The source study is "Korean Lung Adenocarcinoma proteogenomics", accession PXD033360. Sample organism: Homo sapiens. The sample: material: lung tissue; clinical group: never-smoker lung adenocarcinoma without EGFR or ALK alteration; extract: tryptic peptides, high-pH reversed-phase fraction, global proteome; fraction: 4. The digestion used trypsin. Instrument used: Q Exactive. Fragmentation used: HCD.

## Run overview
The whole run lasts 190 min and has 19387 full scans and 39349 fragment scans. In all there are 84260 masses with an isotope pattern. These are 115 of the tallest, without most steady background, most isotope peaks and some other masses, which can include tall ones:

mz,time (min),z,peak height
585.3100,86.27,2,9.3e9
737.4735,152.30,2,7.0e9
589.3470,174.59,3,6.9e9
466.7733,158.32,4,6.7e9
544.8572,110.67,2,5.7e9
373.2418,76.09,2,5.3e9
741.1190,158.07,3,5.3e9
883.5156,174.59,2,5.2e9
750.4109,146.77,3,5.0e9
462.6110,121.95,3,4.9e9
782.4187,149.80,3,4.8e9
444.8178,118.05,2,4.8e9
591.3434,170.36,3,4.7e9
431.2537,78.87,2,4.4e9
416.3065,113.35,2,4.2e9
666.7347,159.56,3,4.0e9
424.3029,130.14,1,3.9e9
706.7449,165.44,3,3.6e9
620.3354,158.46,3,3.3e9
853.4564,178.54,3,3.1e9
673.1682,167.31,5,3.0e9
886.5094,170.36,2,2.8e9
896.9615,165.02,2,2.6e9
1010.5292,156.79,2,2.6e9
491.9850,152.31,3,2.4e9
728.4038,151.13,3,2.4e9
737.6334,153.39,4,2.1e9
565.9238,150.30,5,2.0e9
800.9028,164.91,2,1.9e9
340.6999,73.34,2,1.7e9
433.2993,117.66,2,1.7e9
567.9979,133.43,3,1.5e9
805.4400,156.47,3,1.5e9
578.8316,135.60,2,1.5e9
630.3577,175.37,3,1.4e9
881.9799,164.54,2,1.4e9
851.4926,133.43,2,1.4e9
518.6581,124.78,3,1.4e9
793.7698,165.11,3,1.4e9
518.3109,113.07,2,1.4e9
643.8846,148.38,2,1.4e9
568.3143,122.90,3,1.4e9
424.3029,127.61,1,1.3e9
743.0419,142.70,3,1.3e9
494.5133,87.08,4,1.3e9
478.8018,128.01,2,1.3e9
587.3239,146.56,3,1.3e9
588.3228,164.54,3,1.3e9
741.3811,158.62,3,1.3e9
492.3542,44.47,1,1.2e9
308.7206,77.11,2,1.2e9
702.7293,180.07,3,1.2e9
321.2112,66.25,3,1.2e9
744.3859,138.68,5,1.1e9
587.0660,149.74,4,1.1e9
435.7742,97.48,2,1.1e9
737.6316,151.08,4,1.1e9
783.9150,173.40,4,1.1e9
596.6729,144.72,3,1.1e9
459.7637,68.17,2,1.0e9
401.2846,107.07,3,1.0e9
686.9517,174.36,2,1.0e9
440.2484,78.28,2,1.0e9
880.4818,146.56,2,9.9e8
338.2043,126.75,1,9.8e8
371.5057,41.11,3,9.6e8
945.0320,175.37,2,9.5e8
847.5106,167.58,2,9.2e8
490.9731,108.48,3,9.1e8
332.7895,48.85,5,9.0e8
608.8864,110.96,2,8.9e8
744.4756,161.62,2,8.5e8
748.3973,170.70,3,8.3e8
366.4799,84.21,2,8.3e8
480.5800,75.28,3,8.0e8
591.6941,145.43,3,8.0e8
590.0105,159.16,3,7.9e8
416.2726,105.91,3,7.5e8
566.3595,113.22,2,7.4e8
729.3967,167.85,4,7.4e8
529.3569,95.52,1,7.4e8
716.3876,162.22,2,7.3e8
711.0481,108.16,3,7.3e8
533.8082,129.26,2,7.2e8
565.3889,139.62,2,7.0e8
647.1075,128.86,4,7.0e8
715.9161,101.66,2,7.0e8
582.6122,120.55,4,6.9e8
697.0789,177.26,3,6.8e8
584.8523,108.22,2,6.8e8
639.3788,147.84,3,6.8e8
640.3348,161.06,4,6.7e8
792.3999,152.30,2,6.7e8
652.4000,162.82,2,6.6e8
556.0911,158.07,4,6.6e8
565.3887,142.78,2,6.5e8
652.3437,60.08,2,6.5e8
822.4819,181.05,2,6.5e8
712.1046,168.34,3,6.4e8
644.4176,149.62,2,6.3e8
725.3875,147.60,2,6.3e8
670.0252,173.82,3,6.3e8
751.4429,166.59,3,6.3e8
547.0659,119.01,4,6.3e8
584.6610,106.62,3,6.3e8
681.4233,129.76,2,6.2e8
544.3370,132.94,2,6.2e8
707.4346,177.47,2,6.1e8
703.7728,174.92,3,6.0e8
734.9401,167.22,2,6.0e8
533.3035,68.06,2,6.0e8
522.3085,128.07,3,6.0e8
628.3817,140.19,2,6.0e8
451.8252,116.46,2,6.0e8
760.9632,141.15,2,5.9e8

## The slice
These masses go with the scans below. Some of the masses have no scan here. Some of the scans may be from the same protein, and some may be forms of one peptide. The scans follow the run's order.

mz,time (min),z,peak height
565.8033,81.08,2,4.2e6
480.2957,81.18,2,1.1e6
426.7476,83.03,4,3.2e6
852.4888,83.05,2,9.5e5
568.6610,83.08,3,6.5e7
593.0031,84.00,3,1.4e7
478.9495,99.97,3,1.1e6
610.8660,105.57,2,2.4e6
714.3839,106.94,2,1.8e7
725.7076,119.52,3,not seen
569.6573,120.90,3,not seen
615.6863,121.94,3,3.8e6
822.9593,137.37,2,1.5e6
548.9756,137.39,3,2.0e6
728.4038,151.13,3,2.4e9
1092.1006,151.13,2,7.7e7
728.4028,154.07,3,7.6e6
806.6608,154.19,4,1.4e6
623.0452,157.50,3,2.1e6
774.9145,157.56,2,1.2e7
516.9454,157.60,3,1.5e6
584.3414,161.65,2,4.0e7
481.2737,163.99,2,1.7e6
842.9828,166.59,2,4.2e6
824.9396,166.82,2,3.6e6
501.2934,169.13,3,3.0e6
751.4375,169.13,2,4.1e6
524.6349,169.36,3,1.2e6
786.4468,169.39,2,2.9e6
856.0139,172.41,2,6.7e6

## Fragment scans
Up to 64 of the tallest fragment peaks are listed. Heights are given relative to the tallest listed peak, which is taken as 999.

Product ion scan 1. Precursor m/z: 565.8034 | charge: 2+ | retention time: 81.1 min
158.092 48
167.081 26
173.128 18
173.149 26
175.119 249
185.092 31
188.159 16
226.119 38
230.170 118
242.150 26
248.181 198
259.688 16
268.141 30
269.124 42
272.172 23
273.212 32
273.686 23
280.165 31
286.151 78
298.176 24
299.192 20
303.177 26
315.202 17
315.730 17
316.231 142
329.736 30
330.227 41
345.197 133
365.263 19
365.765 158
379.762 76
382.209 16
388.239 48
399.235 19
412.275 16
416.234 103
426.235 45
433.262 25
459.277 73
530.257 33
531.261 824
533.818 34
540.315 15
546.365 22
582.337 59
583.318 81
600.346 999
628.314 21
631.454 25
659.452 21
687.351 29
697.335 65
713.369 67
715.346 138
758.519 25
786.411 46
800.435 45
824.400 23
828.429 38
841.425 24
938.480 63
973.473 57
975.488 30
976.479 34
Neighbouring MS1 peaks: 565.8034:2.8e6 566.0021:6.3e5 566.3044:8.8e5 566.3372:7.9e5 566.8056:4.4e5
Proposed peptides: {"[TMT6plex]-DADPSLQR": "high, 99%"}
Ions assigned: 175.119 -> y1; 303.177 -> y2; 600.346 -> y5; 786.411 -> y7; 345.197 -> b1; 416.234 -> b2; 531.261 -> b3; 628.314 -> b4; 715.346 -> b5; 828.429 -> b6; 158.092 -> y1-NH3; 286.151 -> y2-NH3; 399.235 -> y3-NH3; 582.337 -> y5-H2O; 583.318 -> y5-NH3; 697.335 -> b5-H2O; 938.480 -> b7-H2O; 388.239 -> a2; 687.351 -> a5; 800.435 -> a6; 167.081 -> internal-PS-H2O; 185.092 -> internal-PS; 242.150 -> internal-LQ; 280.165 -> internal-PSL-H2O; 298.176 -> internal-PSL; 426.235 -> internal-PSLQ; 230.170 -> tag ion

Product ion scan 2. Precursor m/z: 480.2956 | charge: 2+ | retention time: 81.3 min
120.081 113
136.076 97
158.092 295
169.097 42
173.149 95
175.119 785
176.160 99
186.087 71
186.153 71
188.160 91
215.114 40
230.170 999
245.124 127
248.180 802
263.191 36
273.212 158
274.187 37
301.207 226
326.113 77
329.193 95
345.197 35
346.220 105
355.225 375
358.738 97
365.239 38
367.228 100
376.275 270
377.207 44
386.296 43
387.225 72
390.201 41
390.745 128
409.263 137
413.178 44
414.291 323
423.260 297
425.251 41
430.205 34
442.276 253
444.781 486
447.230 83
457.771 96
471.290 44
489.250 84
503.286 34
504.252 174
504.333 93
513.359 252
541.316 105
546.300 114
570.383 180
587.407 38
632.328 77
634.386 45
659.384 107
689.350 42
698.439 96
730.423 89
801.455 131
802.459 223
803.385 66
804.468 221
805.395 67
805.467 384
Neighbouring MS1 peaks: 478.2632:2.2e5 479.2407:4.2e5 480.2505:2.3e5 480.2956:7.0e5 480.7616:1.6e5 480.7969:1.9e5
Proposed peptides: {"[TMT6plex]-ALVGQSR": "high, 99%"}
Ions assigned: 175.119 -> y1; 447.230 -> y4; 546.300 -> y5; 659.384 -> y6; 301.207 -> b1; 414.291 -> b2; 513.359 -> b3; 570.383 -> b4; 698.439 -> b5; 158.092 -> y1-NH3; 245.124 -> y2-NH3; 430.205 -> y4-NH3; 215.114 -> y4-H2O^2; 273.212 -> a1; 386.296 -> a2; 471.290 -> precursor-H2O^2; 230.170 -> tag ion

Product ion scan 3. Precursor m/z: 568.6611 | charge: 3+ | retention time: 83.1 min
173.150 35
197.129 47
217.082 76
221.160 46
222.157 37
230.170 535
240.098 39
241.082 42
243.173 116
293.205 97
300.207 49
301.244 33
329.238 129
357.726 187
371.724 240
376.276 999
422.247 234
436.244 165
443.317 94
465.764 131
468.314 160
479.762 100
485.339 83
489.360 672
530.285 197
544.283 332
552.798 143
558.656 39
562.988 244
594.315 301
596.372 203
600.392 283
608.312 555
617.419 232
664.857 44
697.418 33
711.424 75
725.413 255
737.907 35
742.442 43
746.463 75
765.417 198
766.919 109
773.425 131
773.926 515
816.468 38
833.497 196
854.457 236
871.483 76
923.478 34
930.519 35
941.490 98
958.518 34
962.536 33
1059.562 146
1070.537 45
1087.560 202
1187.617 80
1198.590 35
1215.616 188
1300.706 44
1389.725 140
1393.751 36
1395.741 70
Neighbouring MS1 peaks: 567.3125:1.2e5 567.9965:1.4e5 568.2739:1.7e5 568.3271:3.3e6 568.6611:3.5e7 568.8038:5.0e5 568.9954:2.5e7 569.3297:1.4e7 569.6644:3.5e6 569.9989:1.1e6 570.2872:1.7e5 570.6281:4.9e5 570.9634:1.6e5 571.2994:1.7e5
Proposed peptides: {"[TMT6plex]-VRQEESEQIK[TMT6plex]": "high, 99%"}
Ions assigned: 376.276 -> y1; 489.360 -> y2; 617.419 -> y3; 746.463 -> y4; 833.497 -> y5; 962.536 -> y6; 329.238 -> b1; 485.339 -> b2; 243.173 -> b2^2; 742.442 -> b4; 371.724 -> b4^2; 871.483 -> b5; 436.244 -> b5^2; 958.518 -> b6; 479.762 -> b6^2; 1087.560 -> b7; 544.283 -> b7^2; 1215.616 -> b8; 608.312 -> b8^2; 664.857 -> b9^2; 600.392 -> y3-NH3; 816.468 -> y5-NH3; 468.314 -> b2-NH3; 596.372 -> b3-NH3; 725.413 -> b4-NH3; 854.457 -> b5-NH3; 941.490 -> b6-NH3; 1070.537 -> b7-NH3; 1198.590 -> b8-NH3; 301.244 -> a1; 930.519 -> a6; 1059.562 -> a7; 1187.617 -> a8; 562.988 -> precursor-NH3^3; 217.082 -> internal-ES; 230.170 -> tag ion

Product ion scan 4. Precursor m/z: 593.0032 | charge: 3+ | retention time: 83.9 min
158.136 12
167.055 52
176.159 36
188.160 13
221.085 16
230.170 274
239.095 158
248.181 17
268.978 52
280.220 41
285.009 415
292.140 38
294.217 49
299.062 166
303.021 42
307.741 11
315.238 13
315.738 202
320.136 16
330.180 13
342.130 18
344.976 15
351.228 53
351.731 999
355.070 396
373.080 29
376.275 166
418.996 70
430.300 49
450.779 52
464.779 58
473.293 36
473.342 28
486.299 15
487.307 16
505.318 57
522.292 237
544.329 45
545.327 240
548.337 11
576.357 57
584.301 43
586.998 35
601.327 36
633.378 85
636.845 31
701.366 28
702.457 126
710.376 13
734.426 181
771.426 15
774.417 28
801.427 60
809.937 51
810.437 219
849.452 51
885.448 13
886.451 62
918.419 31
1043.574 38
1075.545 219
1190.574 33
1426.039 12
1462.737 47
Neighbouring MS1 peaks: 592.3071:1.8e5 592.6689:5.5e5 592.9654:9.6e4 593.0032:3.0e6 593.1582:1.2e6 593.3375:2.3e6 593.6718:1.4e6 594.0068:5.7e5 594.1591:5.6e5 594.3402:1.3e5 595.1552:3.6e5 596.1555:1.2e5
Proposed peptides: {"[TMT6plex]-K[TMT6plex]DPEDTGAEK[TMT6plex]": "high, 99%"}
Ions assigned: 376.275 -> y1; 505.318 -> y2; 576.357 -> y3; 633.378 -> y4; 734.426 -> y5; 849.452 -> y6; 1075.545 -> y8; 1190.574 -> y9; 294.217 -> b1^2; 702.457 -> b2; 351.731 -> b2^2; 464.779 -> b4^2; 1043.574 -> b5; 522.292 -> b5^2; 601.327 -> b7^2; 636.845 -> b8^2; 701.366 -> b9^2; 487.307 -> y2-H2O; 586.998 -> precursor-H2O^3; 342.130 -> internal-DPE; 230.170 -> tag ion

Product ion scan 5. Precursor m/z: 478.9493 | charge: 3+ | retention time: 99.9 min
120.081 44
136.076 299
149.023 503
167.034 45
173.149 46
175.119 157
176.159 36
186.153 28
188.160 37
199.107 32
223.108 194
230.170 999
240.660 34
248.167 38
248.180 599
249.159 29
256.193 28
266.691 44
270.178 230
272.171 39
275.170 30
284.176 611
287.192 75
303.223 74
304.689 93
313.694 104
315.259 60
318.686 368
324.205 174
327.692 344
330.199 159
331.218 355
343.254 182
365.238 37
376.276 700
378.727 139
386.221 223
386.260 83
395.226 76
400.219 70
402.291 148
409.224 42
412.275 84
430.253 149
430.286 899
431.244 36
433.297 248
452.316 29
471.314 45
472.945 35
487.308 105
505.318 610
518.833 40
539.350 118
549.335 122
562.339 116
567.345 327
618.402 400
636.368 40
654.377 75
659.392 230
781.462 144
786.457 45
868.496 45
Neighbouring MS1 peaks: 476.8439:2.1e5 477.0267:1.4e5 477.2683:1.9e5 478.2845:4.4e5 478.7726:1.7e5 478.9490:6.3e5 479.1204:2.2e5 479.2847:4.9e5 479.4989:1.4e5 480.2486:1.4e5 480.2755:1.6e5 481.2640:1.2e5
Proposed peptides: {"[TMT6plex]-TVHSYLEK[TMT6plex]": "high, 99%"}
Ions assigned: 376.276 -> y1; 505.318 -> y2; 618.402 -> y3; 781.462 -> y4; 868.496 -> y5; 331.218 -> b1; 430.286 -> b2; 567.345 -> b3; 284.176 -> b3^2; 654.377 -> b4; 327.692 -> b4^2; 409.224 -> b5^2; 487.308 -> y2-H2O; 412.275 -> b2-H2O; 549.335 -> b3-H2O; 275.170 -> b3-H2O^2; 636.368 -> b4-H2O; 318.686 -> b4-H2O^2; 400.219 -> b5-H2O^2; 303.223 -> a1; 402.291 -> a2; 539.350 -> a3; 472.945 -> precursor-H2O^3; 136.076 -> Y immonium; 230.170 -> tag ion

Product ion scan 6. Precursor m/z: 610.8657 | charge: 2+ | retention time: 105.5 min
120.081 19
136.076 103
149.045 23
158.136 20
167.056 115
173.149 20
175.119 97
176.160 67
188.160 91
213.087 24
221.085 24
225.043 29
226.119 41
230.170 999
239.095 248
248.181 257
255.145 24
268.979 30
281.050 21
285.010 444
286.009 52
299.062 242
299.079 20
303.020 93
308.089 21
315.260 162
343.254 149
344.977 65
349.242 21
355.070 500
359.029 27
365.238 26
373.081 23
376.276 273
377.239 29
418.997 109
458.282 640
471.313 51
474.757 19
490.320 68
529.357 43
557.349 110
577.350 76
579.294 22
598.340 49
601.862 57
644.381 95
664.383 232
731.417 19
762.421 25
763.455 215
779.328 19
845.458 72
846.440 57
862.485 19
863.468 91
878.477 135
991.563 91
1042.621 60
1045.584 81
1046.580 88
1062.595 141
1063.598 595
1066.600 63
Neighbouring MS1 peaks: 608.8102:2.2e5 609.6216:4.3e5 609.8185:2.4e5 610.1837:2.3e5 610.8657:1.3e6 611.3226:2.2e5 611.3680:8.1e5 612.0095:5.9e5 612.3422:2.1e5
Proposed peptides: {"[TMT6plex]-LDVSSNK[TMT6plex]": "high, 99%"}
Ions assigned: 376.276 -> y1; 490.320 -> y2; 577.350 -> y3; 664.383 -> y4; 763.455 -> y5; 878.477 -> y6; 343.254 -> b1; 458.282 -> b2; 557.349 -> b3; 644.381 -> b4; 731.417 -> b5; 845.458 -> b6; 315.260 -> a1; 529.357 -> a3; 601.862 -> precursor-H2O^2; 230.170 -> tag ion

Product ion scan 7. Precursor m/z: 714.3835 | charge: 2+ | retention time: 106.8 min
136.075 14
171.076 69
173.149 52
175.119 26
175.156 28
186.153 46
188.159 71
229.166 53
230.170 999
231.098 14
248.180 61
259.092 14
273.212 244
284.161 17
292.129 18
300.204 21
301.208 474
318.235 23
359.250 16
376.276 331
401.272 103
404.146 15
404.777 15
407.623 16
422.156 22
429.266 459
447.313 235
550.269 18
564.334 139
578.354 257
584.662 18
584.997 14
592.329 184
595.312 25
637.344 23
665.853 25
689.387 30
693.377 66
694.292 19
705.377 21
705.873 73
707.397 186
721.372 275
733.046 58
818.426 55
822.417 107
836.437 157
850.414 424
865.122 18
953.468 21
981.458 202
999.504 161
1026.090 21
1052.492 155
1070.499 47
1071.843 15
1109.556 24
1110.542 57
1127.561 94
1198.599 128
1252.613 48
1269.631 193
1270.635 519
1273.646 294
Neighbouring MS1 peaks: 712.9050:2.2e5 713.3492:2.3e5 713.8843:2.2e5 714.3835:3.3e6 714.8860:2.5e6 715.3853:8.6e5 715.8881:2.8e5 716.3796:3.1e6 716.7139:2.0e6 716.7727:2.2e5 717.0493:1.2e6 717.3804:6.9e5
Proposed peptides: {"[TMT6plex]-AQYEEMAK[TMT6plex]": "high, 99%"}
Ions assigned: 376.276 -> y1; 447.313 -> y2; 578.354 -> y3; 707.397 -> y4; 836.437 -> y5; 999.504 -> y6; 1127.561 -> y7; 301.208 -> b1; 429.266 -> b2; 592.329 -> b3; 721.372 -> b4; 850.414 -> b5; 981.458 -> b6; 1052.492 -> b7; 359.250 -> y1-NH3; 689.387 -> y4-H2O; 818.426 -> y5-H2O; 1109.556 -> y7-H2O; 1110.542 -> y7-NH3; 273.212 -> a1; 401.272 -> a2; 564.334 -> a3; 693.377 -> a4; 822.417 -> a5; 705.377 -> precursor-H2O^2; 705.873 -> precursor-NH3^2; 231.098 -> internal-EE-CO; 259.092 -> internal-EE; 292.129 -> internal-QY; 404.146 -> internal-YEE-H2O; 422.156 -> internal-YEE; 136.075 -> Y immonium; 230.170 -> tag ion

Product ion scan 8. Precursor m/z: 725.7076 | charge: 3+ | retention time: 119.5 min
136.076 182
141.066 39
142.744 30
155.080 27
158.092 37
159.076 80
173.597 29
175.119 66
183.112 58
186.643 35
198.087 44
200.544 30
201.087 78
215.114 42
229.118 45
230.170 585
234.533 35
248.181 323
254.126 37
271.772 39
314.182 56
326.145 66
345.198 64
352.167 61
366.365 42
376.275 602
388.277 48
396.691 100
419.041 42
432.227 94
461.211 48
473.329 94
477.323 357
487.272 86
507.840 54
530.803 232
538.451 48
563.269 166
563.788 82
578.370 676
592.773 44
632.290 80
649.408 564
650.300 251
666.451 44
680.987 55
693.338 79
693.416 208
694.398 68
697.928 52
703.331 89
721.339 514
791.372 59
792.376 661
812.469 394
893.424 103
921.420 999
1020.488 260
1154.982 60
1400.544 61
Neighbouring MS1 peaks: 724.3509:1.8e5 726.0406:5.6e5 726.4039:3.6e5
Proposed peptides: {"[TMT6plex]-DSMSAAEVGTGQYATTK[TMT6plex]": "high, 99%"}
Ions assigned: 376.275 -> y1; 477.323 -> y2; 578.370 -> y3; 649.408 -> y4; 812.469 -> y5; 345.198 -> b1; 432.227 -> b2; 563.269 -> b3; 650.300 -> b4; 721.339 -> b5; 792.376 -> b6; 921.420 -> b7; 1020.488 -> b8; 632.290 -> b4-H2O; 703.331 -> b5-H2O; 893.424 -> a7; 141.066 -> internal-SA-H2O; 159.076 -> internal-SA; 201.087 -> internal-AE; 229.118 -> internal-EV; 136.076 -> Y immonium; 230.170 -> tag ion

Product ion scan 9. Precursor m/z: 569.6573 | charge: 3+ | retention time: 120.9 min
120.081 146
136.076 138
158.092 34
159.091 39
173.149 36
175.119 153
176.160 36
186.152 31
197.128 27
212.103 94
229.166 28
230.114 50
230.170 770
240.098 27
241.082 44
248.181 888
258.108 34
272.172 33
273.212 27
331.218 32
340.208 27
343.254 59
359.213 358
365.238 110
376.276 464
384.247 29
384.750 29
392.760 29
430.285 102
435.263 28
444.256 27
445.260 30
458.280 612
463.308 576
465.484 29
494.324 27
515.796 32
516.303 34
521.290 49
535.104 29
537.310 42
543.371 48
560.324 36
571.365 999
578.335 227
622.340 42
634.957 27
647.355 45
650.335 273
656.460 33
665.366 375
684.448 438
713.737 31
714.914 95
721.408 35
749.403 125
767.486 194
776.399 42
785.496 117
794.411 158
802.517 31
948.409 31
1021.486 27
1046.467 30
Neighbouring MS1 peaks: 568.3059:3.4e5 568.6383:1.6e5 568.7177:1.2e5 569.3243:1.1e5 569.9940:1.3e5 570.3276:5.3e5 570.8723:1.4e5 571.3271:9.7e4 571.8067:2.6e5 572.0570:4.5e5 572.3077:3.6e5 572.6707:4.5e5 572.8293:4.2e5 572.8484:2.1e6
Proposed peptides: {"[TMT6plex]-EVILTQESDSK[TMT6plex]": "high, 99%"}
Ions assigned: 376.276 -> y1; 463.308 -> y2; 578.335 -> y3; 665.366 -> y4; 794.411 -> y5; 359.213 -> b1; 458.280 -> b2; 571.365 -> b3; 684.448 -> b4; 785.496 -> b5; 560.324 -> y3-H2O; 647.355 -> y4-H2O; 776.399 -> y5-H2O; 767.486 -> b5-H2O; 331.218 -> a1; 430.285 -> a2; 543.371 -> a3; 212.103 -> internal-TQ-H2O; 230.114 -> internal-TQ; 240.098 -> internal-QE-H2O; 258.108 -> internal-QE; 230.170 -> tag ion

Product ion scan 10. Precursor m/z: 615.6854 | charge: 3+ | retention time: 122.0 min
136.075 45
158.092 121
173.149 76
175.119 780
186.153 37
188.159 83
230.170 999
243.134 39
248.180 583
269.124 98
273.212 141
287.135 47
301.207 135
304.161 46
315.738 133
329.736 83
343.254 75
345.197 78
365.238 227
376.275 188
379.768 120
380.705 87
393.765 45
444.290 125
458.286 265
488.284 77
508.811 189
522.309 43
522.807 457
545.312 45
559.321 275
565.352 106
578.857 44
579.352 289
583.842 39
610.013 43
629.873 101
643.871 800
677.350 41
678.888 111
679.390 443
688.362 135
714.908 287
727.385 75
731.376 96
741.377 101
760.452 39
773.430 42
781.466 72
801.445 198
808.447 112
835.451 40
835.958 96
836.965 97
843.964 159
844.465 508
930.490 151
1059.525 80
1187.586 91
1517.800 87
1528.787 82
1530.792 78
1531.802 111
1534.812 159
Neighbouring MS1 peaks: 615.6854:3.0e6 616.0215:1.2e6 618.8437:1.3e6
Proposed peptides: {"[TMT6plex]-AK[TMT6plex]QEELEAALQ[Deamidated]R": "high, 99%"}
Ions assigned: 175.119 -> y1; 304.161 -> y2; 488.284 -> y4; 559.321 -> y5; 688.362 -> y6; 801.445 -> y7; 930.490 -> y8; 1059.525 -> y9; 1187.586 -> y10; 301.207 -> b1; 329.736 -> b2^2; 393.765 -> b3^2; 458.286 -> b4^2; 522.807 -> b5^2; 579.352 -> b6^2; 643.871 -> b7^2; 679.390 -> b8^2; 714.908 -> b9^2; 158.092 -> y1-NH3; 287.135 -> y2-NH3; 273.212 -> a1; 610.013 -> precursor-NH3^3; 243.134 -> internal-EL; 230.170 -> tag ion

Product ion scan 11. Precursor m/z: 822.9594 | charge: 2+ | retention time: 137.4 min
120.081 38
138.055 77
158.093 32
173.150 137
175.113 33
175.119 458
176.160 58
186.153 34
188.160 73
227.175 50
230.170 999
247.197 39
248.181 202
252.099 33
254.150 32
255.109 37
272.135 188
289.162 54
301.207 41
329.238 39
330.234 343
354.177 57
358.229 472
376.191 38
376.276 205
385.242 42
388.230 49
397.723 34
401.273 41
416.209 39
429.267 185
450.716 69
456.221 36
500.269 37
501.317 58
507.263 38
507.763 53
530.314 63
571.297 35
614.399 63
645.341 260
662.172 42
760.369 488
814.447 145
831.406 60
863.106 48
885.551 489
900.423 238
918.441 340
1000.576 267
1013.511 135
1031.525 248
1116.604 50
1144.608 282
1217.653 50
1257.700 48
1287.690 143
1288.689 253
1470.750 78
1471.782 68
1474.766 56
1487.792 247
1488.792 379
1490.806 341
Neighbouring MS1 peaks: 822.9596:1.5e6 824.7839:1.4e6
Proposed peptides: {"[TMT6plex]-QATDDASLLIVNR": "high, 99%"}
Ions assigned: 175.119 -> y1; 289.162 -> y2; 388.230 -> y3; 501.317 -> y4; 614.399 -> y5; 885.551 -> y8; 1000.576 -> y9; 1287.690 -> y12; 358.229 -> b1; 429.267 -> b2; 530.314 -> b3; 645.341 -> b4; 760.369 -> b5; 831.406 -> b6; 918.441 -> b7; 1031.525 -> b8; 1144.608 -> b9; 1257.700 -> b10; 158.093 -> y1-NH3; 272.135 -> y2-NH3; 900.423 -> b7-H2O; 1013.511 -> b8-H2O; 330.234 -> a1; 401.273 -> a2; 1116.604 -> a9; 814.447 -> precursor-NH3^2; 227.175 -> internal-LL; 385.242 -> internal-ASLL; 230.170 -> tag ion

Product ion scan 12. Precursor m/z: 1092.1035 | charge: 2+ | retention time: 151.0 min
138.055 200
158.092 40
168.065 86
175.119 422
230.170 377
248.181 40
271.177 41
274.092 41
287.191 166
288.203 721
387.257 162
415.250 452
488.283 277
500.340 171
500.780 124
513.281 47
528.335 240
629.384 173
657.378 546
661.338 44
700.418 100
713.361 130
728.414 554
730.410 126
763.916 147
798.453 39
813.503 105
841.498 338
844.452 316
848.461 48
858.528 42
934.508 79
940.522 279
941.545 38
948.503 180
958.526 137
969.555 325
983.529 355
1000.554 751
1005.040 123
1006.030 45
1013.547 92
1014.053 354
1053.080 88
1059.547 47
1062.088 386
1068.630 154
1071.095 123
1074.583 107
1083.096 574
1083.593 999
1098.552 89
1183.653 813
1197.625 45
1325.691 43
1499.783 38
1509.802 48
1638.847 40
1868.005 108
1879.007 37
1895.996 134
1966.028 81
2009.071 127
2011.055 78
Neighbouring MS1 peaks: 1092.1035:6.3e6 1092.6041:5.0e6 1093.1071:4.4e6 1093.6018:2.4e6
Proposed peptides: {"[TMT6plex]-GQLEALQVDGGRLEAELR": "high, 99%"}
Ions assigned: 175.119 -> y1; 288.203 -> y2; 488.283 -> y4; 730.410 -> y6; 1000.554 -> y9; 500.780 -> y9^2; 763.916 -> y14^2; 287.191 -> b1; 415.250 -> b2; 528.335 -> b3; 657.378 -> b4; 728.414 -> b5; 841.498 -> b6; 969.555 -> b7; 1068.630 -> b8; 1183.653 -> b9; 848.461 -> b14^2; 1895.996 -> b16; 948.503 -> b16^2; 2009.071 -> b17; 1005.040 -> b17^2; 158.092 -> y1-NH3; 271.177 -> y2-NH3; 983.529 -> y9-NH3; 1098.552 -> y10-NH3; 1197.625 -> y11-NH3; 1325.691 -> y12-NH3; 1509.802 -> y14-NH3; 1638.847 -> y15-NH3; 387.257 -> a2; 500.340 -> a3; 629.384 -> a4; 700.418 -> a5; 813.503 -> a6; 1868.005 -> a16; 1083.096 -> precursor-H2O^2; 1083.593 -> precursor-NH3^2; 230.170 -> tag ion

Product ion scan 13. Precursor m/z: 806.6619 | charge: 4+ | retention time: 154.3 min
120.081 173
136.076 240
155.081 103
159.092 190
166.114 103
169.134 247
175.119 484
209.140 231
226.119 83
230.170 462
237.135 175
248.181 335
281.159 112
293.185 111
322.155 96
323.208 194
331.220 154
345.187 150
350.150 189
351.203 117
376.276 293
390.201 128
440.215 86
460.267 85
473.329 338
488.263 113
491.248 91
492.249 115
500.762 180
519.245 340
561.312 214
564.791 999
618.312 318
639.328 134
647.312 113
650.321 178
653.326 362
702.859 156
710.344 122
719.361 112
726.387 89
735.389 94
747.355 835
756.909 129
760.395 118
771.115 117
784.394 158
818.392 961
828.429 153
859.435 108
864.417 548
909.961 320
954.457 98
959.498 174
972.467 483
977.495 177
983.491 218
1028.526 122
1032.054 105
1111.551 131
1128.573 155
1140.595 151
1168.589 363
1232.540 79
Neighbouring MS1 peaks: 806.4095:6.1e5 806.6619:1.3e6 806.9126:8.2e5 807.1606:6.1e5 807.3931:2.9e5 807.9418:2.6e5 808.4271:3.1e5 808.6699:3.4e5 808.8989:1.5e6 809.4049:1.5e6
Proposed peptides: {"[TMT6plex]-C[Carbamidomethyl]EVEAPGPVHVYWLLDGAPVQDTERR with an M+1 precursor": "high, 99%"}
Ions assigned: 175.119 -> y1; 331.220 -> y2; 166.114 -> y2^2; 460.267 -> y3; 561.312 -> y4; 281.159 -> y4^2; 226.119 -> y5^3; 500.762 -> y8^2; 1128.573 -> y10; 564.791 -> y10^2; 735.389 -> y13^2; 828.429 -> y14^2; 909.961 -> y15^2; 959.498 -> y16^2; 390.201 -> b1; 519.245 -> b2; 618.312 -> b3; 747.355 -> b4; 818.392 -> b5; 972.467 -> b7; 1168.589 -> b9; 653.326 -> b10^2; 702.859 -> b11^2; 784.394 -> b12^2; 983.491 -> y8-NH3; 492.249 -> y8-NH3^2; 1111.551 -> y10-NH3; 726.387 -> y13-H2O^2; 954.457 -> b7-H2O; 491.248 -> a2; 719.361 -> a4; 1140.595 -> a9; 155.081 -> internal-PG; 209.140 -> internal-VH-CO; 237.135 -> internal-VH; 322.155 -> internal-YW-CO; 350.150 -> internal-YW; 351.203 -> internal-PGPV; 440.215 -> internal-PVQD; 488.263 -> internal-PGPVH; 136.076 -> Y immonium; 159.092 -> W immonium; 230.170 -> tag ion

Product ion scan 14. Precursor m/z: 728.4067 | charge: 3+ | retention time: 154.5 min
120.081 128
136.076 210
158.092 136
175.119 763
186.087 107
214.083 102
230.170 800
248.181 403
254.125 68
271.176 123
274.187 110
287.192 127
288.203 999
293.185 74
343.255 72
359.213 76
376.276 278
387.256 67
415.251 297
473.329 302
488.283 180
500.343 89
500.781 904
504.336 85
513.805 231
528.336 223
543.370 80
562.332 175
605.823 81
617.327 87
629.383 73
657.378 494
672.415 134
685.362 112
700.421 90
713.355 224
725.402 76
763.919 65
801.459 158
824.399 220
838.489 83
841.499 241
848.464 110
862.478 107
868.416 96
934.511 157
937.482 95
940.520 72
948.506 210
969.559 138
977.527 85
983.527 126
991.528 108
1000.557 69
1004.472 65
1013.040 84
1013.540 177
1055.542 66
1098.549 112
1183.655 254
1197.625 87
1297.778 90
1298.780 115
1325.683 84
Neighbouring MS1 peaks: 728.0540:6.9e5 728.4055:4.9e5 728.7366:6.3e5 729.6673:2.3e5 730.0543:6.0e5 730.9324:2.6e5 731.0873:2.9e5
The same neutral mass as scan 12, in a different charge state, but 3 min later. The peaks in common include scan 12's b14^2, b16^2, y1, y2, y4, y9, y9^2 and y14^2.
Proposed peptides: {"[TMT6plex]-GQLEALQVDGGRLEAELR": "high, 99%"}
Ions assigned: 175.119 -> y1; 288.203 -> y2; 488.283 -> y4; 617.327 -> y5; 1000.557 -> y9; 500.781 -> y9^2; 763.919 -> y14^2; 287.192 -> b1; 415.251 -> b2; 528.336 -> b3; 657.378 -> b4; 841.499 -> b6; 969.559 -> b7; 1183.655 -> b9; 848.464 -> b14^2; 948.506 -> b16^2; 158.092 -> y1-NH3; 271.176 -> y2-NH3; 983.527 -> y9-NH3; 1098.549 -> y10-NH3; 1197.625 -> y11-NH3; 1325.683 -> y12-NH3; 387.256 -> a2; 500.343 -> a3; 629.383 -> a4; 230.170 -> tag ion

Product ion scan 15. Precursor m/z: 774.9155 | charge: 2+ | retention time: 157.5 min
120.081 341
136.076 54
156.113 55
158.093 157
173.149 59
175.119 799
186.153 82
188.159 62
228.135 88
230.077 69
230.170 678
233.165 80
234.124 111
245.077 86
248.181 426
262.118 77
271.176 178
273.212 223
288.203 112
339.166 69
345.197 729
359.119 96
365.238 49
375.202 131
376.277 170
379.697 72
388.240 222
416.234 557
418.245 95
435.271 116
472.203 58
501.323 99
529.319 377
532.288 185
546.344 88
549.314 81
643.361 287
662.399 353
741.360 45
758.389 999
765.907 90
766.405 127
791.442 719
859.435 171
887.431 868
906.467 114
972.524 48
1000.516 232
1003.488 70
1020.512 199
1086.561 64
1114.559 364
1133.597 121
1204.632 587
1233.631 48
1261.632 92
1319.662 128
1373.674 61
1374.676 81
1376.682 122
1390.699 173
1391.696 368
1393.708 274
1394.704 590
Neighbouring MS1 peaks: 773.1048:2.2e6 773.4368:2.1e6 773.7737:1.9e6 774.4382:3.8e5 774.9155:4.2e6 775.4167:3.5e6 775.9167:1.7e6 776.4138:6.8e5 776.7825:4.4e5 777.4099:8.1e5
Proposed peptides: {"[TMT6plex]-DALNDEINFLR": "high, 99%"}
Ions assigned: 175.119 -> y1; 288.203 -> y2; 435.271 -> y3; 549.314 -> y4; 662.399 -> y5; 791.442 -> y6; 906.467 -> y7; 1020.512 -> y8; 1133.597 -> y9; 1204.632 -> y10; 345.197 -> b1; 416.234 -> b2; 529.319 -> b3; 643.361 -> b4; 758.389 -> b5; 887.431 -> b6; 1000.516 -> b7; 1114.559 -> b8; 1261.632 -> b9; 158.093 -> y1-NH3; 271.176 -> y2-NH3; 418.245 -> y3-NH3; 532.288 -> y4-NH3; 1003.488 -> y8-NH3; 741.360 -> b5-NH3; 388.240 -> a2; 501.323 -> a3; 859.435 -> a6; 972.524 -> a7; 1086.561 -> a8; 1233.631 -> a9; 765.907 -> precursor-H2O^2; 766.405 -> precursor-NH3^2; 228.135 -> internal-LN; 230.077 -> internal-ND; 234.124 -> internal-NF-CO; 245.077 -> internal-DE; 262.118 -> internal-NF; 359.119 -> internal-NDE; 375.202 -> internal-INF; 472.203 -> internal-LNDE; 120.081 -> F immonium; 230.170 -> tag ion

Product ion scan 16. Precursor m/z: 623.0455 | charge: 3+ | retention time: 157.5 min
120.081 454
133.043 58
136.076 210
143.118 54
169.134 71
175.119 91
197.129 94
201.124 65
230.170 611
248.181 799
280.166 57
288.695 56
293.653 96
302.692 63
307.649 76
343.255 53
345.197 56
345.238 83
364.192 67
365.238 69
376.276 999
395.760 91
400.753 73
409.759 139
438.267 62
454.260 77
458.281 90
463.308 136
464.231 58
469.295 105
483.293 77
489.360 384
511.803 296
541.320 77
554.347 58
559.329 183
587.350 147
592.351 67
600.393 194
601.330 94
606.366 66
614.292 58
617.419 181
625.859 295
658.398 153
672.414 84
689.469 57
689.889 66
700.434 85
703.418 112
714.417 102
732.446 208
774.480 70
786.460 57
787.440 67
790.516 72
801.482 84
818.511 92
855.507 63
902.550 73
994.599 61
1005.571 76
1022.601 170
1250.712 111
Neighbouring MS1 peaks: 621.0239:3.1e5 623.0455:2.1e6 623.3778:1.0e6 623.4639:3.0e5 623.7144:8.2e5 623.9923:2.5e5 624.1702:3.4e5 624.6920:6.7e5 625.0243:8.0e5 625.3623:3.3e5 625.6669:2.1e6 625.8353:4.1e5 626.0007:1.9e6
Proposed peptides: {"[TMT6plex]-RFALTFGLDQIK[TMT6plex]": "low, 50%", "[TMT6plex]-RFALTFGLDQLK[TMT6plex]": "low, 50%"}
The I/L forms fit the peaks equally well.
Ions assigned (top candidate): 376.276 -> y1; 489.360 -> y2; 617.419 -> y3; 732.446 -> y4; 902.550 -> y6; 302.692 -> b3^2; 818.511 -> b5; 409.759 -> b5^2; 483.293 -> b6^2; 1022.601 -> b7; 511.803 -> b7^2; 1250.712 -> b9; 625.859 -> b9^2; 689.889 -> b10^2; 600.393 -> y3-NH3; 587.350 -> b3-NH3; 700.434 -> b4-NH3; 801.482 -> b5-NH3; 400.753 -> b5-H2O^2; 1005.571 -> b7-NH3; 790.516 -> a5; 994.599 -> a7; 120.081 -> F immonium; 230.170 -> tag ion

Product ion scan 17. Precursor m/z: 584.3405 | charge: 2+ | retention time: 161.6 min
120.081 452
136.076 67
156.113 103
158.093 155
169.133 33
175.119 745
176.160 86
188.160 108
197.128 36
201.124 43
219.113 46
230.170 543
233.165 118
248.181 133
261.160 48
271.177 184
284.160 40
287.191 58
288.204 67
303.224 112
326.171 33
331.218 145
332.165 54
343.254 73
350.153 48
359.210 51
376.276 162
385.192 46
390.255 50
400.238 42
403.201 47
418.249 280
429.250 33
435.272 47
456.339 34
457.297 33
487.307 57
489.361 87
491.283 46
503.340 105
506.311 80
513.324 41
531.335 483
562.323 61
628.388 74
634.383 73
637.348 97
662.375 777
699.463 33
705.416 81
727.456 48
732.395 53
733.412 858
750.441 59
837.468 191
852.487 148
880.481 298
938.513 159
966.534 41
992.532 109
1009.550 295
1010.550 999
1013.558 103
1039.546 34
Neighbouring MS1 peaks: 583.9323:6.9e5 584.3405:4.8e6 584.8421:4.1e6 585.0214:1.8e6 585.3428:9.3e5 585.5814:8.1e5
Proposed peptides: {"[TMT6plex]-TSLMAFLR": "high, 99%"}
Ions assigned: 175.119 -> y1; 288.204 -> y2; 435.272 -> y3; 506.311 -> y4; 637.348 -> y5; 750.441 -> y6; 837.468 -> y7; 331.218 -> b1; 418.249 -> b2; 531.335 -> b3; 662.375 -> b4; 733.412 -> b5; 880.481 -> b6; 158.093 -> y1-NH3; 271.177 -> y2-NH3; 400.238 -> b2-H2O; 513.324 -> b3-H2O; 303.224 -> a1; 390.255 -> a2; 503.340 -> a3; 634.383 -> a4; 705.416 -> a5; 852.487 -> a6; 201.124 -> internal-SL; 219.113 -> internal-AF; 233.165 -> internal-FL-CO; 261.160 -> internal-FL; 332.165 -> internal-SLM; 350.153 -> internal-MAF; 403.201 -> internal-SLMA; 120.081 -> F immonium; 230.170 -> tag ion

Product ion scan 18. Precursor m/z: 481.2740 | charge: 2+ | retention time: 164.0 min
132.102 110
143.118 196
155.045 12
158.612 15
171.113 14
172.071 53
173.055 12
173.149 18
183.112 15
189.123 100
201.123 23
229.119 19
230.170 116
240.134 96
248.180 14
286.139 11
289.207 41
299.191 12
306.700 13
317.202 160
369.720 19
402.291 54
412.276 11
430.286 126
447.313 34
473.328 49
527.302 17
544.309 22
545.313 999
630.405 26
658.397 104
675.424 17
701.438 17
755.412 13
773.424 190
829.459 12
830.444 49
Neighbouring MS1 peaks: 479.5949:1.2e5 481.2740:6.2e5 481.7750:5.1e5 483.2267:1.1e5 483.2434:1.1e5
Proposed peptides: {"[TMT6plex]-SLDLDGI": "high, 98%"}
Ions assigned: 132.102 -> y1; 189.123 -> y2; 317.202 -> b1; 430.286 -> b2; 545.313 -> b3; 658.397 -> b4; 773.424 -> b5; 830.444 -> b6; 171.113 -> y2-H2O; 286.139 -> y3-H2O; 412.276 -> b2-H2O; 527.302 -> b3-H2O; 755.412 -> b5-H2O; 289.207 -> a1; 402.291 -> a2; 630.405 -> a4; 173.055 -> internal-DG; 201.123 -> internal-LD-CO; 229.119 -> internal-LD; 230.170 -> tag ion

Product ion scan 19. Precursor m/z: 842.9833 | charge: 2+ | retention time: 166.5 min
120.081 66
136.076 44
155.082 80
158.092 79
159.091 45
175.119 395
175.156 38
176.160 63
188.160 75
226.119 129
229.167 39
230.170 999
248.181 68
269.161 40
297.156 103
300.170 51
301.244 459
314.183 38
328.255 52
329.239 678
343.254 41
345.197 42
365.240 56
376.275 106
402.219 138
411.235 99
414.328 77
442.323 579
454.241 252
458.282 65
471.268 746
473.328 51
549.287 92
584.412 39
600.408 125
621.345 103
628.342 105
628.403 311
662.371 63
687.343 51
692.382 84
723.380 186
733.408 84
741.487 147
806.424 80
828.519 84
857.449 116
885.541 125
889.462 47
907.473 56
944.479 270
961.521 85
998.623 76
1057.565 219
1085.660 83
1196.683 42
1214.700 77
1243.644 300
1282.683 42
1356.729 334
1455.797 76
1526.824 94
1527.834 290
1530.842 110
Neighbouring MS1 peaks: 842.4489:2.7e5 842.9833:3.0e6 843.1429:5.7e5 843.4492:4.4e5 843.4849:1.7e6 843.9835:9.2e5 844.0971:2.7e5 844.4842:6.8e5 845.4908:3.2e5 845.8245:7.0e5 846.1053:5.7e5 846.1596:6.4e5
Proposed peptides: {"[TMT6plex]-VLWLSGLSEPGAAR": "high, 99%"}
Ions assigned: 175.119 -> y1; 471.268 -> y5; 687.343 -> y7; 857.449 -> y9; 944.479 -> y10; 1057.565 -> y11; 1243.644 -> y12; 1356.729 -> y13; 329.239 -> b1; 442.323 -> b2; 628.403 -> b3; 741.487 -> b4; 828.519 -> b5; 885.541 -> b6; 998.623 -> b7; 1085.660 -> b8; 1214.700 -> b9; 158.092 -> y1-NH3; 300.170 -> y3-NH3; 454.241 -> y5-NH3; 1196.683 -> b9-H2O; 301.244 -> a1; 414.328 -> a2; 600.408 -> a3; 155.082 -> internal-PG; 226.119 -> internal-PGA; 297.156 -> internal-PGAA; 159.091 -> W immonium; 230.170 -> tag ion

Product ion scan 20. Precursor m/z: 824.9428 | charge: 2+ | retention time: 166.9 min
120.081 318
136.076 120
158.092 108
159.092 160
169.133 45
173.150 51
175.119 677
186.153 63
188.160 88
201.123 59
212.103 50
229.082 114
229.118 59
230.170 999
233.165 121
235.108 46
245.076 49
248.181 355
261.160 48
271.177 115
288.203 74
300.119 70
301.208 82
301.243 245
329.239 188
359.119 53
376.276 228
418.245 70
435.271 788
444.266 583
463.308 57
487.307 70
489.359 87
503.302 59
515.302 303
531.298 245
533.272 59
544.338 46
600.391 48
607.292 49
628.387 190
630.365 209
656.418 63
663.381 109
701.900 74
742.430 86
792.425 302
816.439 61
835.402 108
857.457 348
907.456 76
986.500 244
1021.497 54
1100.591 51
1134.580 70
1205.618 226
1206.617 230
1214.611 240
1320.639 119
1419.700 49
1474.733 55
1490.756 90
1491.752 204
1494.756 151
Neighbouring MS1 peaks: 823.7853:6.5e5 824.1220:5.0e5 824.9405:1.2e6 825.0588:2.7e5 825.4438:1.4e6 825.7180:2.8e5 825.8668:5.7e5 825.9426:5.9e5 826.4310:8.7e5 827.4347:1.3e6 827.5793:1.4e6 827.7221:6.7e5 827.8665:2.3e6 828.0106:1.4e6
Relative to scan 15, the neutral mass is about 100.05 Da heavier. The peaks in common include that scan's y1, y2 and y3. Shifted by that mass: that scan's b8 to 1214.611 (b9 here).
Proposed peptides: {"[TMT6plex]-VDALNDEIN[Deamidated]FLR": "high, 99%"}
Ions assigned: 175.119 -> y1; 288.203 -> y2; 435.271 -> y3; 663.381 -> y5; 792.425 -> y6; 907.456 -> y7; 1021.497 -> y8; 1134.580 -> y9; 1205.618 -> y10; 1320.639 -> y11; 329.239 -> b1; 444.266 -> b2; 515.302 -> b3; 628.387 -> b4; 742.430 -> b5; 857.457 -> b6; 986.500 -> b7; 1214.611 -> b9; 158.092 -> y1-NH3; 271.177 -> y2-NH3; 418.245 -> y3-NH3; 533.272 -> y4-NH3; 301.243 -> a1; 487.307 -> a3; 600.391 -> a4; 201.123 -> internal-IN[Deamidated]-CO; 229.118 -> internal-IN[Deamidated]; 233.165 -> internal-FL-CO; 245.076 -> internal-DE; 261.160 -> internal-FL; 359.119 -> internal-NDE; 120.081 -> F immonium; 230.170 -> tag ion; 1206.617 -> y10 isotope

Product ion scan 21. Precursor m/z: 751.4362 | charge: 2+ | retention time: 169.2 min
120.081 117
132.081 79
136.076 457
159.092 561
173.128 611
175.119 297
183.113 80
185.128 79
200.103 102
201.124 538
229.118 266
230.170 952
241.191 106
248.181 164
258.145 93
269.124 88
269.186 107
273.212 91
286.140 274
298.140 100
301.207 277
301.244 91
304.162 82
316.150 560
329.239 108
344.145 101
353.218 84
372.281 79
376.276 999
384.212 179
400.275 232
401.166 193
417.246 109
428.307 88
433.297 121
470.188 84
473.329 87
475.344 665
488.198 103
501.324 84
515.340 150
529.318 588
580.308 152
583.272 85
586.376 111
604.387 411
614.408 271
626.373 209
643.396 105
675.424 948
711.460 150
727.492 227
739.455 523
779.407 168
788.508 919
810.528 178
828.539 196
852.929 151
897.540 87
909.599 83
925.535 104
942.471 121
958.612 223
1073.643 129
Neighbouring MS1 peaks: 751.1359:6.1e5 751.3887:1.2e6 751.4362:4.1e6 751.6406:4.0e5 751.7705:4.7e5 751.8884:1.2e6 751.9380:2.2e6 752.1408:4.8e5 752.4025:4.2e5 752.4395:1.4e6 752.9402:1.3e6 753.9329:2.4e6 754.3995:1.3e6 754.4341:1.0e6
Proposed peptides: {"SLDLDGIIAEVK[TMT6plex]": "high, 99%"}
Ions assigned: 376.276 -> y1; 475.344 -> y2; 604.387 -> y3; 675.424 -> y4; 788.508 -> y5; 958.612 -> y7; 1073.643 -> y8; 201.124 -> b2; 316.150 -> b3; 586.376 -> y3-H2O; 183.113 -> b2-H2O; 298.140 -> b3-H2O; 583.272 -> b6-H2O; 173.128 -> a2; 185.128 -> internal-IA; 229.118 -> internal-LD; 286.140 -> internal-LDG; 344.145 -> internal-DLD; 401.166 -> internal-DLDG; 230.170 -> tag ion

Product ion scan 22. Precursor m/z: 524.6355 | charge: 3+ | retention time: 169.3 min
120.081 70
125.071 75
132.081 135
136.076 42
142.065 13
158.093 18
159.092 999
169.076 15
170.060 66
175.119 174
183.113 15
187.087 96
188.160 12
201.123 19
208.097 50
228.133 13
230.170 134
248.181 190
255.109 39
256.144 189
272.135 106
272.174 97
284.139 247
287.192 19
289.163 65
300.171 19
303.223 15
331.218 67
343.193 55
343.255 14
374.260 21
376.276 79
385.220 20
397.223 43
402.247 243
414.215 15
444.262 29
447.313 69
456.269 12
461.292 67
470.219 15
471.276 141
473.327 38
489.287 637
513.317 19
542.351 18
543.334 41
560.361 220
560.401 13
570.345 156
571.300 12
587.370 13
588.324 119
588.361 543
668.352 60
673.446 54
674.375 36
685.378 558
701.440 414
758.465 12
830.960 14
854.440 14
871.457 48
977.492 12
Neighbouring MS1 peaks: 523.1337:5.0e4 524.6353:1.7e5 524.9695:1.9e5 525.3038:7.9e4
Proposed peptides: {"[TMT6plex]-TASVLWPWINR": "high, 99%"}
Ions assigned: 175.119 -> y1; 289.163 -> y2; 588.324 -> y4; 685.378 -> y5; 343.193 -> y5^2; 871.457 -> y6; 331.218 -> b1; 489.287 -> b3; 588.361 -> b4; 701.440 -> b5; 158.093 -> y1-NH3; 272.135 -> y2-NH3; 385.220 -> y3-NH3; 571.300 -> y4-NH3; 668.352 -> y5-NH3; 471.276 -> b3-H2O; 570.345 -> b4-H2O; 303.223 -> a1; 374.260 -> a2; 461.292 -> a3; 560.361 -> a4; 673.446 -> a5; 228.133 -> internal-IN; 256.144 -> internal-WP-CO; 272.174 -> internal-LW-CO; 284.139 -> internal-WP; 300.171 -> internal-LW; 397.223 -> internal-LWP; 414.215 -> internal-WIN; 470.219 -> internal-WPW; 159.092 -> W immonium; 230.170 -> tag ion

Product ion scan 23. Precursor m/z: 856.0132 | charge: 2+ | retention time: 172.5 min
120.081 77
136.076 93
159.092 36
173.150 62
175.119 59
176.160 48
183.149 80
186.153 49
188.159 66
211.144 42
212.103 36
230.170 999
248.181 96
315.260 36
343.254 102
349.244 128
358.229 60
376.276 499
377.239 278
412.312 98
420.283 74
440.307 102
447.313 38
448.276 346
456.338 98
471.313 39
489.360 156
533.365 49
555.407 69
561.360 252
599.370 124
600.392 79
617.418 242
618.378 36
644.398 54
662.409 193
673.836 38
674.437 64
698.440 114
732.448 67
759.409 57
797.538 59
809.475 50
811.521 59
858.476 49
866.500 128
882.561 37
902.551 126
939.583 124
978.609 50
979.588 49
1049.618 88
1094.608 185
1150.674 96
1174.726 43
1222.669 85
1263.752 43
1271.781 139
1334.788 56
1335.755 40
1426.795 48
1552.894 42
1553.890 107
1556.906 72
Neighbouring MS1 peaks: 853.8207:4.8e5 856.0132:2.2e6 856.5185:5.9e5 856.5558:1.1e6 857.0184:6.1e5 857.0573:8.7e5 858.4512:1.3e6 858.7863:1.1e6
Proposed peptides: {"[TMT6plex]-FALTFGLDQIK[TMT6plex]": "low, 50%", "[TMT6plex]-FALTFGLDQLK[TMT6plex]": "low, 50%"}
The I/L forms fit the peaks equally well.
Ions assigned (top candidate): 376.276 -> y1; 489.360 -> y2; 617.418 -> y3; 732.448 -> y4; 902.551 -> y6; 1049.618 -> y7; 1150.674 -> y8; 1263.752 -> y9; 1334.788 -> y10; 377.239 -> b1; 448.276 -> b2; 561.360 -> b3; 662.409 -> b4; 809.475 -> b5; 866.500 -> b6; 979.588 -> b7; 1094.608 -> b8; 1222.669 -> b9; 1335.755 -> b10; 600.392 -> y3-NH3; 644.398 -> b4-H2O; 349.244 -> a1; 420.283 -> a2; 533.365 -> a3; 120.081 -> F immonium; 230.170 -> tag ion

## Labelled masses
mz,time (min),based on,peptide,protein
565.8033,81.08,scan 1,[TMT6plex]-DADPSLQR,KRT7 (or a close relative)
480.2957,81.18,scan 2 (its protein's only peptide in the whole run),[TMT6plex]-ALVGQSR,MAST3 (rests on one peptide)
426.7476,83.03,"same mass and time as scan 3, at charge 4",[TMT6plex]-VRQEESEQIK[TMT6plex],KRT7 (or a close relative)
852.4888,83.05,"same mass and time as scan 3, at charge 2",[TMT6plex]-VRQEESEQIK[TMT6plex],KRT7 (or a close relative)
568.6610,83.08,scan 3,[TMT6plex]-VRQEESEQIK[TMT6plex],KRT7 (or a close relative)
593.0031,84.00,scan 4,[TMT6plex]-K[TMT6plex]DPEDTGAEK[TMT6plex],BCAS1
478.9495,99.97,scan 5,[TMT6plex]-TVHSYLEK[TMT6plex],STAG1
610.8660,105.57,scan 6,[TMT6plex]-LDVSSNK[TMT6plex],BCAS1
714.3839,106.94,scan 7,[TMT6plex]-AQYEEMAK[TMT6plex],KRT7 (or a close relative)
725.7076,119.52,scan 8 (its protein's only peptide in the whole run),[TMT6plex]-DSMSAAEVGTGQYATTK[TMT6plex],EPB41L3 (or a close relative) (rests on one peptide)
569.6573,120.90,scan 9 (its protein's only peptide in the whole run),[TMT6plex]-EVILTQESDSK[TMT6plex],TBC1D23 (rests on one peptide)
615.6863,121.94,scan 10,[TMT6plex]-AK[TMT6plex]QEELEAALQ[Deamidated]R,KRT7 (or a close relative)
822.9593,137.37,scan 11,[TMT6plex]-QATDDASLLIVNR,RNF20
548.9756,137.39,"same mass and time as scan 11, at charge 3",[TMT6plex]-QATDDASLLIVNR,RNF20
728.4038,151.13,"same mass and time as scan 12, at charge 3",[TMT6plex]-GQLEALQVDGGRLEAELR,KRT7 (or a close relative)
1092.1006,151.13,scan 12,[TMT6plex]-GQLEALQVDGGRLEAELR,KRT7 (or a close relative)
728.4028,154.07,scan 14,[TMT6plex]-GQLEALQVDGGRLEAELR,KRT7 (or a close relative)
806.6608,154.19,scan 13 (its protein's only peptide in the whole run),[TMT6plex]-C[Carbamidomethyl]EVEAPGPVHVYWLLDGAPVQDTERR with an M+1 precursor,PTK7 (rests on one peptide)
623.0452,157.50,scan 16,[TMT6plex]-RFALTFGLDQIK[TMT6plex] (I or L uncertain),STAG1 (or a close relative)
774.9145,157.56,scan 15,[TMT6plex]-DALNDEINFLR,KRT7 (or a close relative)
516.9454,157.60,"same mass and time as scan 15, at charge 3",[TMT6plex]-DALNDEINFLR,KRT7 (or a close relative)
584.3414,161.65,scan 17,[TMT6plex]-TSLMAFLR,BCAS1
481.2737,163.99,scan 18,[TMT6plex]-SLDLDGI,KRT7 (or a close relative)
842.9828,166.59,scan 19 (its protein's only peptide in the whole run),[TMT6plex]-VLWLSGLSEPGAAR,CIAO2A (rests on one peptide)
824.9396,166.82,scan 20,[TMT6plex]-VDALNDEIN[Deamidated]FLR,KRT7 (or a close relative)
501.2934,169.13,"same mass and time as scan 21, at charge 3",SLDLDGIIAEVK[TMT6plex],KRT7 (or a close relative)
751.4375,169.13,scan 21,SLDLDGIIAEVK[TMT6plex],KRT7 (or a close relative)
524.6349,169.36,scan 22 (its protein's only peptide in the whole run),[TMT6plex]-TASVLWPWINR,IRAK1 (rests on one peptide)
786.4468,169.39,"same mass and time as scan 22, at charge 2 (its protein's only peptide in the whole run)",[TMT6plex]-TASVLWPWINR,IRAK1 (rests on one peptide)
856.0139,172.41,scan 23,[TMT6plex]-FALTFGLDQIK[TMT6plex] (I or L uncertain),STAG1 (or a close relative)

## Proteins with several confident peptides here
- Scans 1, 3, 7, 10, 12, 14, 15, 18, 20 and 21: 9 peptides of Keratin, type II cytoskeletal 7 (KRT7, P08729). These scans cover residues 79-96, 150-167, 215-226, 254-273 and 352-363 of its 469 residues. 1 of the peptides could also come from a close relative.
- Scans 4, 6 and 17: 3 peptides of Breast carcinoma-amplified sequence 1 (BCAS1, O75363). These scans cover residues 121-127, 304-313 and 441-448 of its 584 residues.
- Scans 5, 16 and 23: 3 peptides of Cohesin subunit SA-1 (STAG1, Q8WVM7). These scans cover residues 958-969 and 1021-1028 of its 1258 residues. 2 of the peptides could also come from a close relative.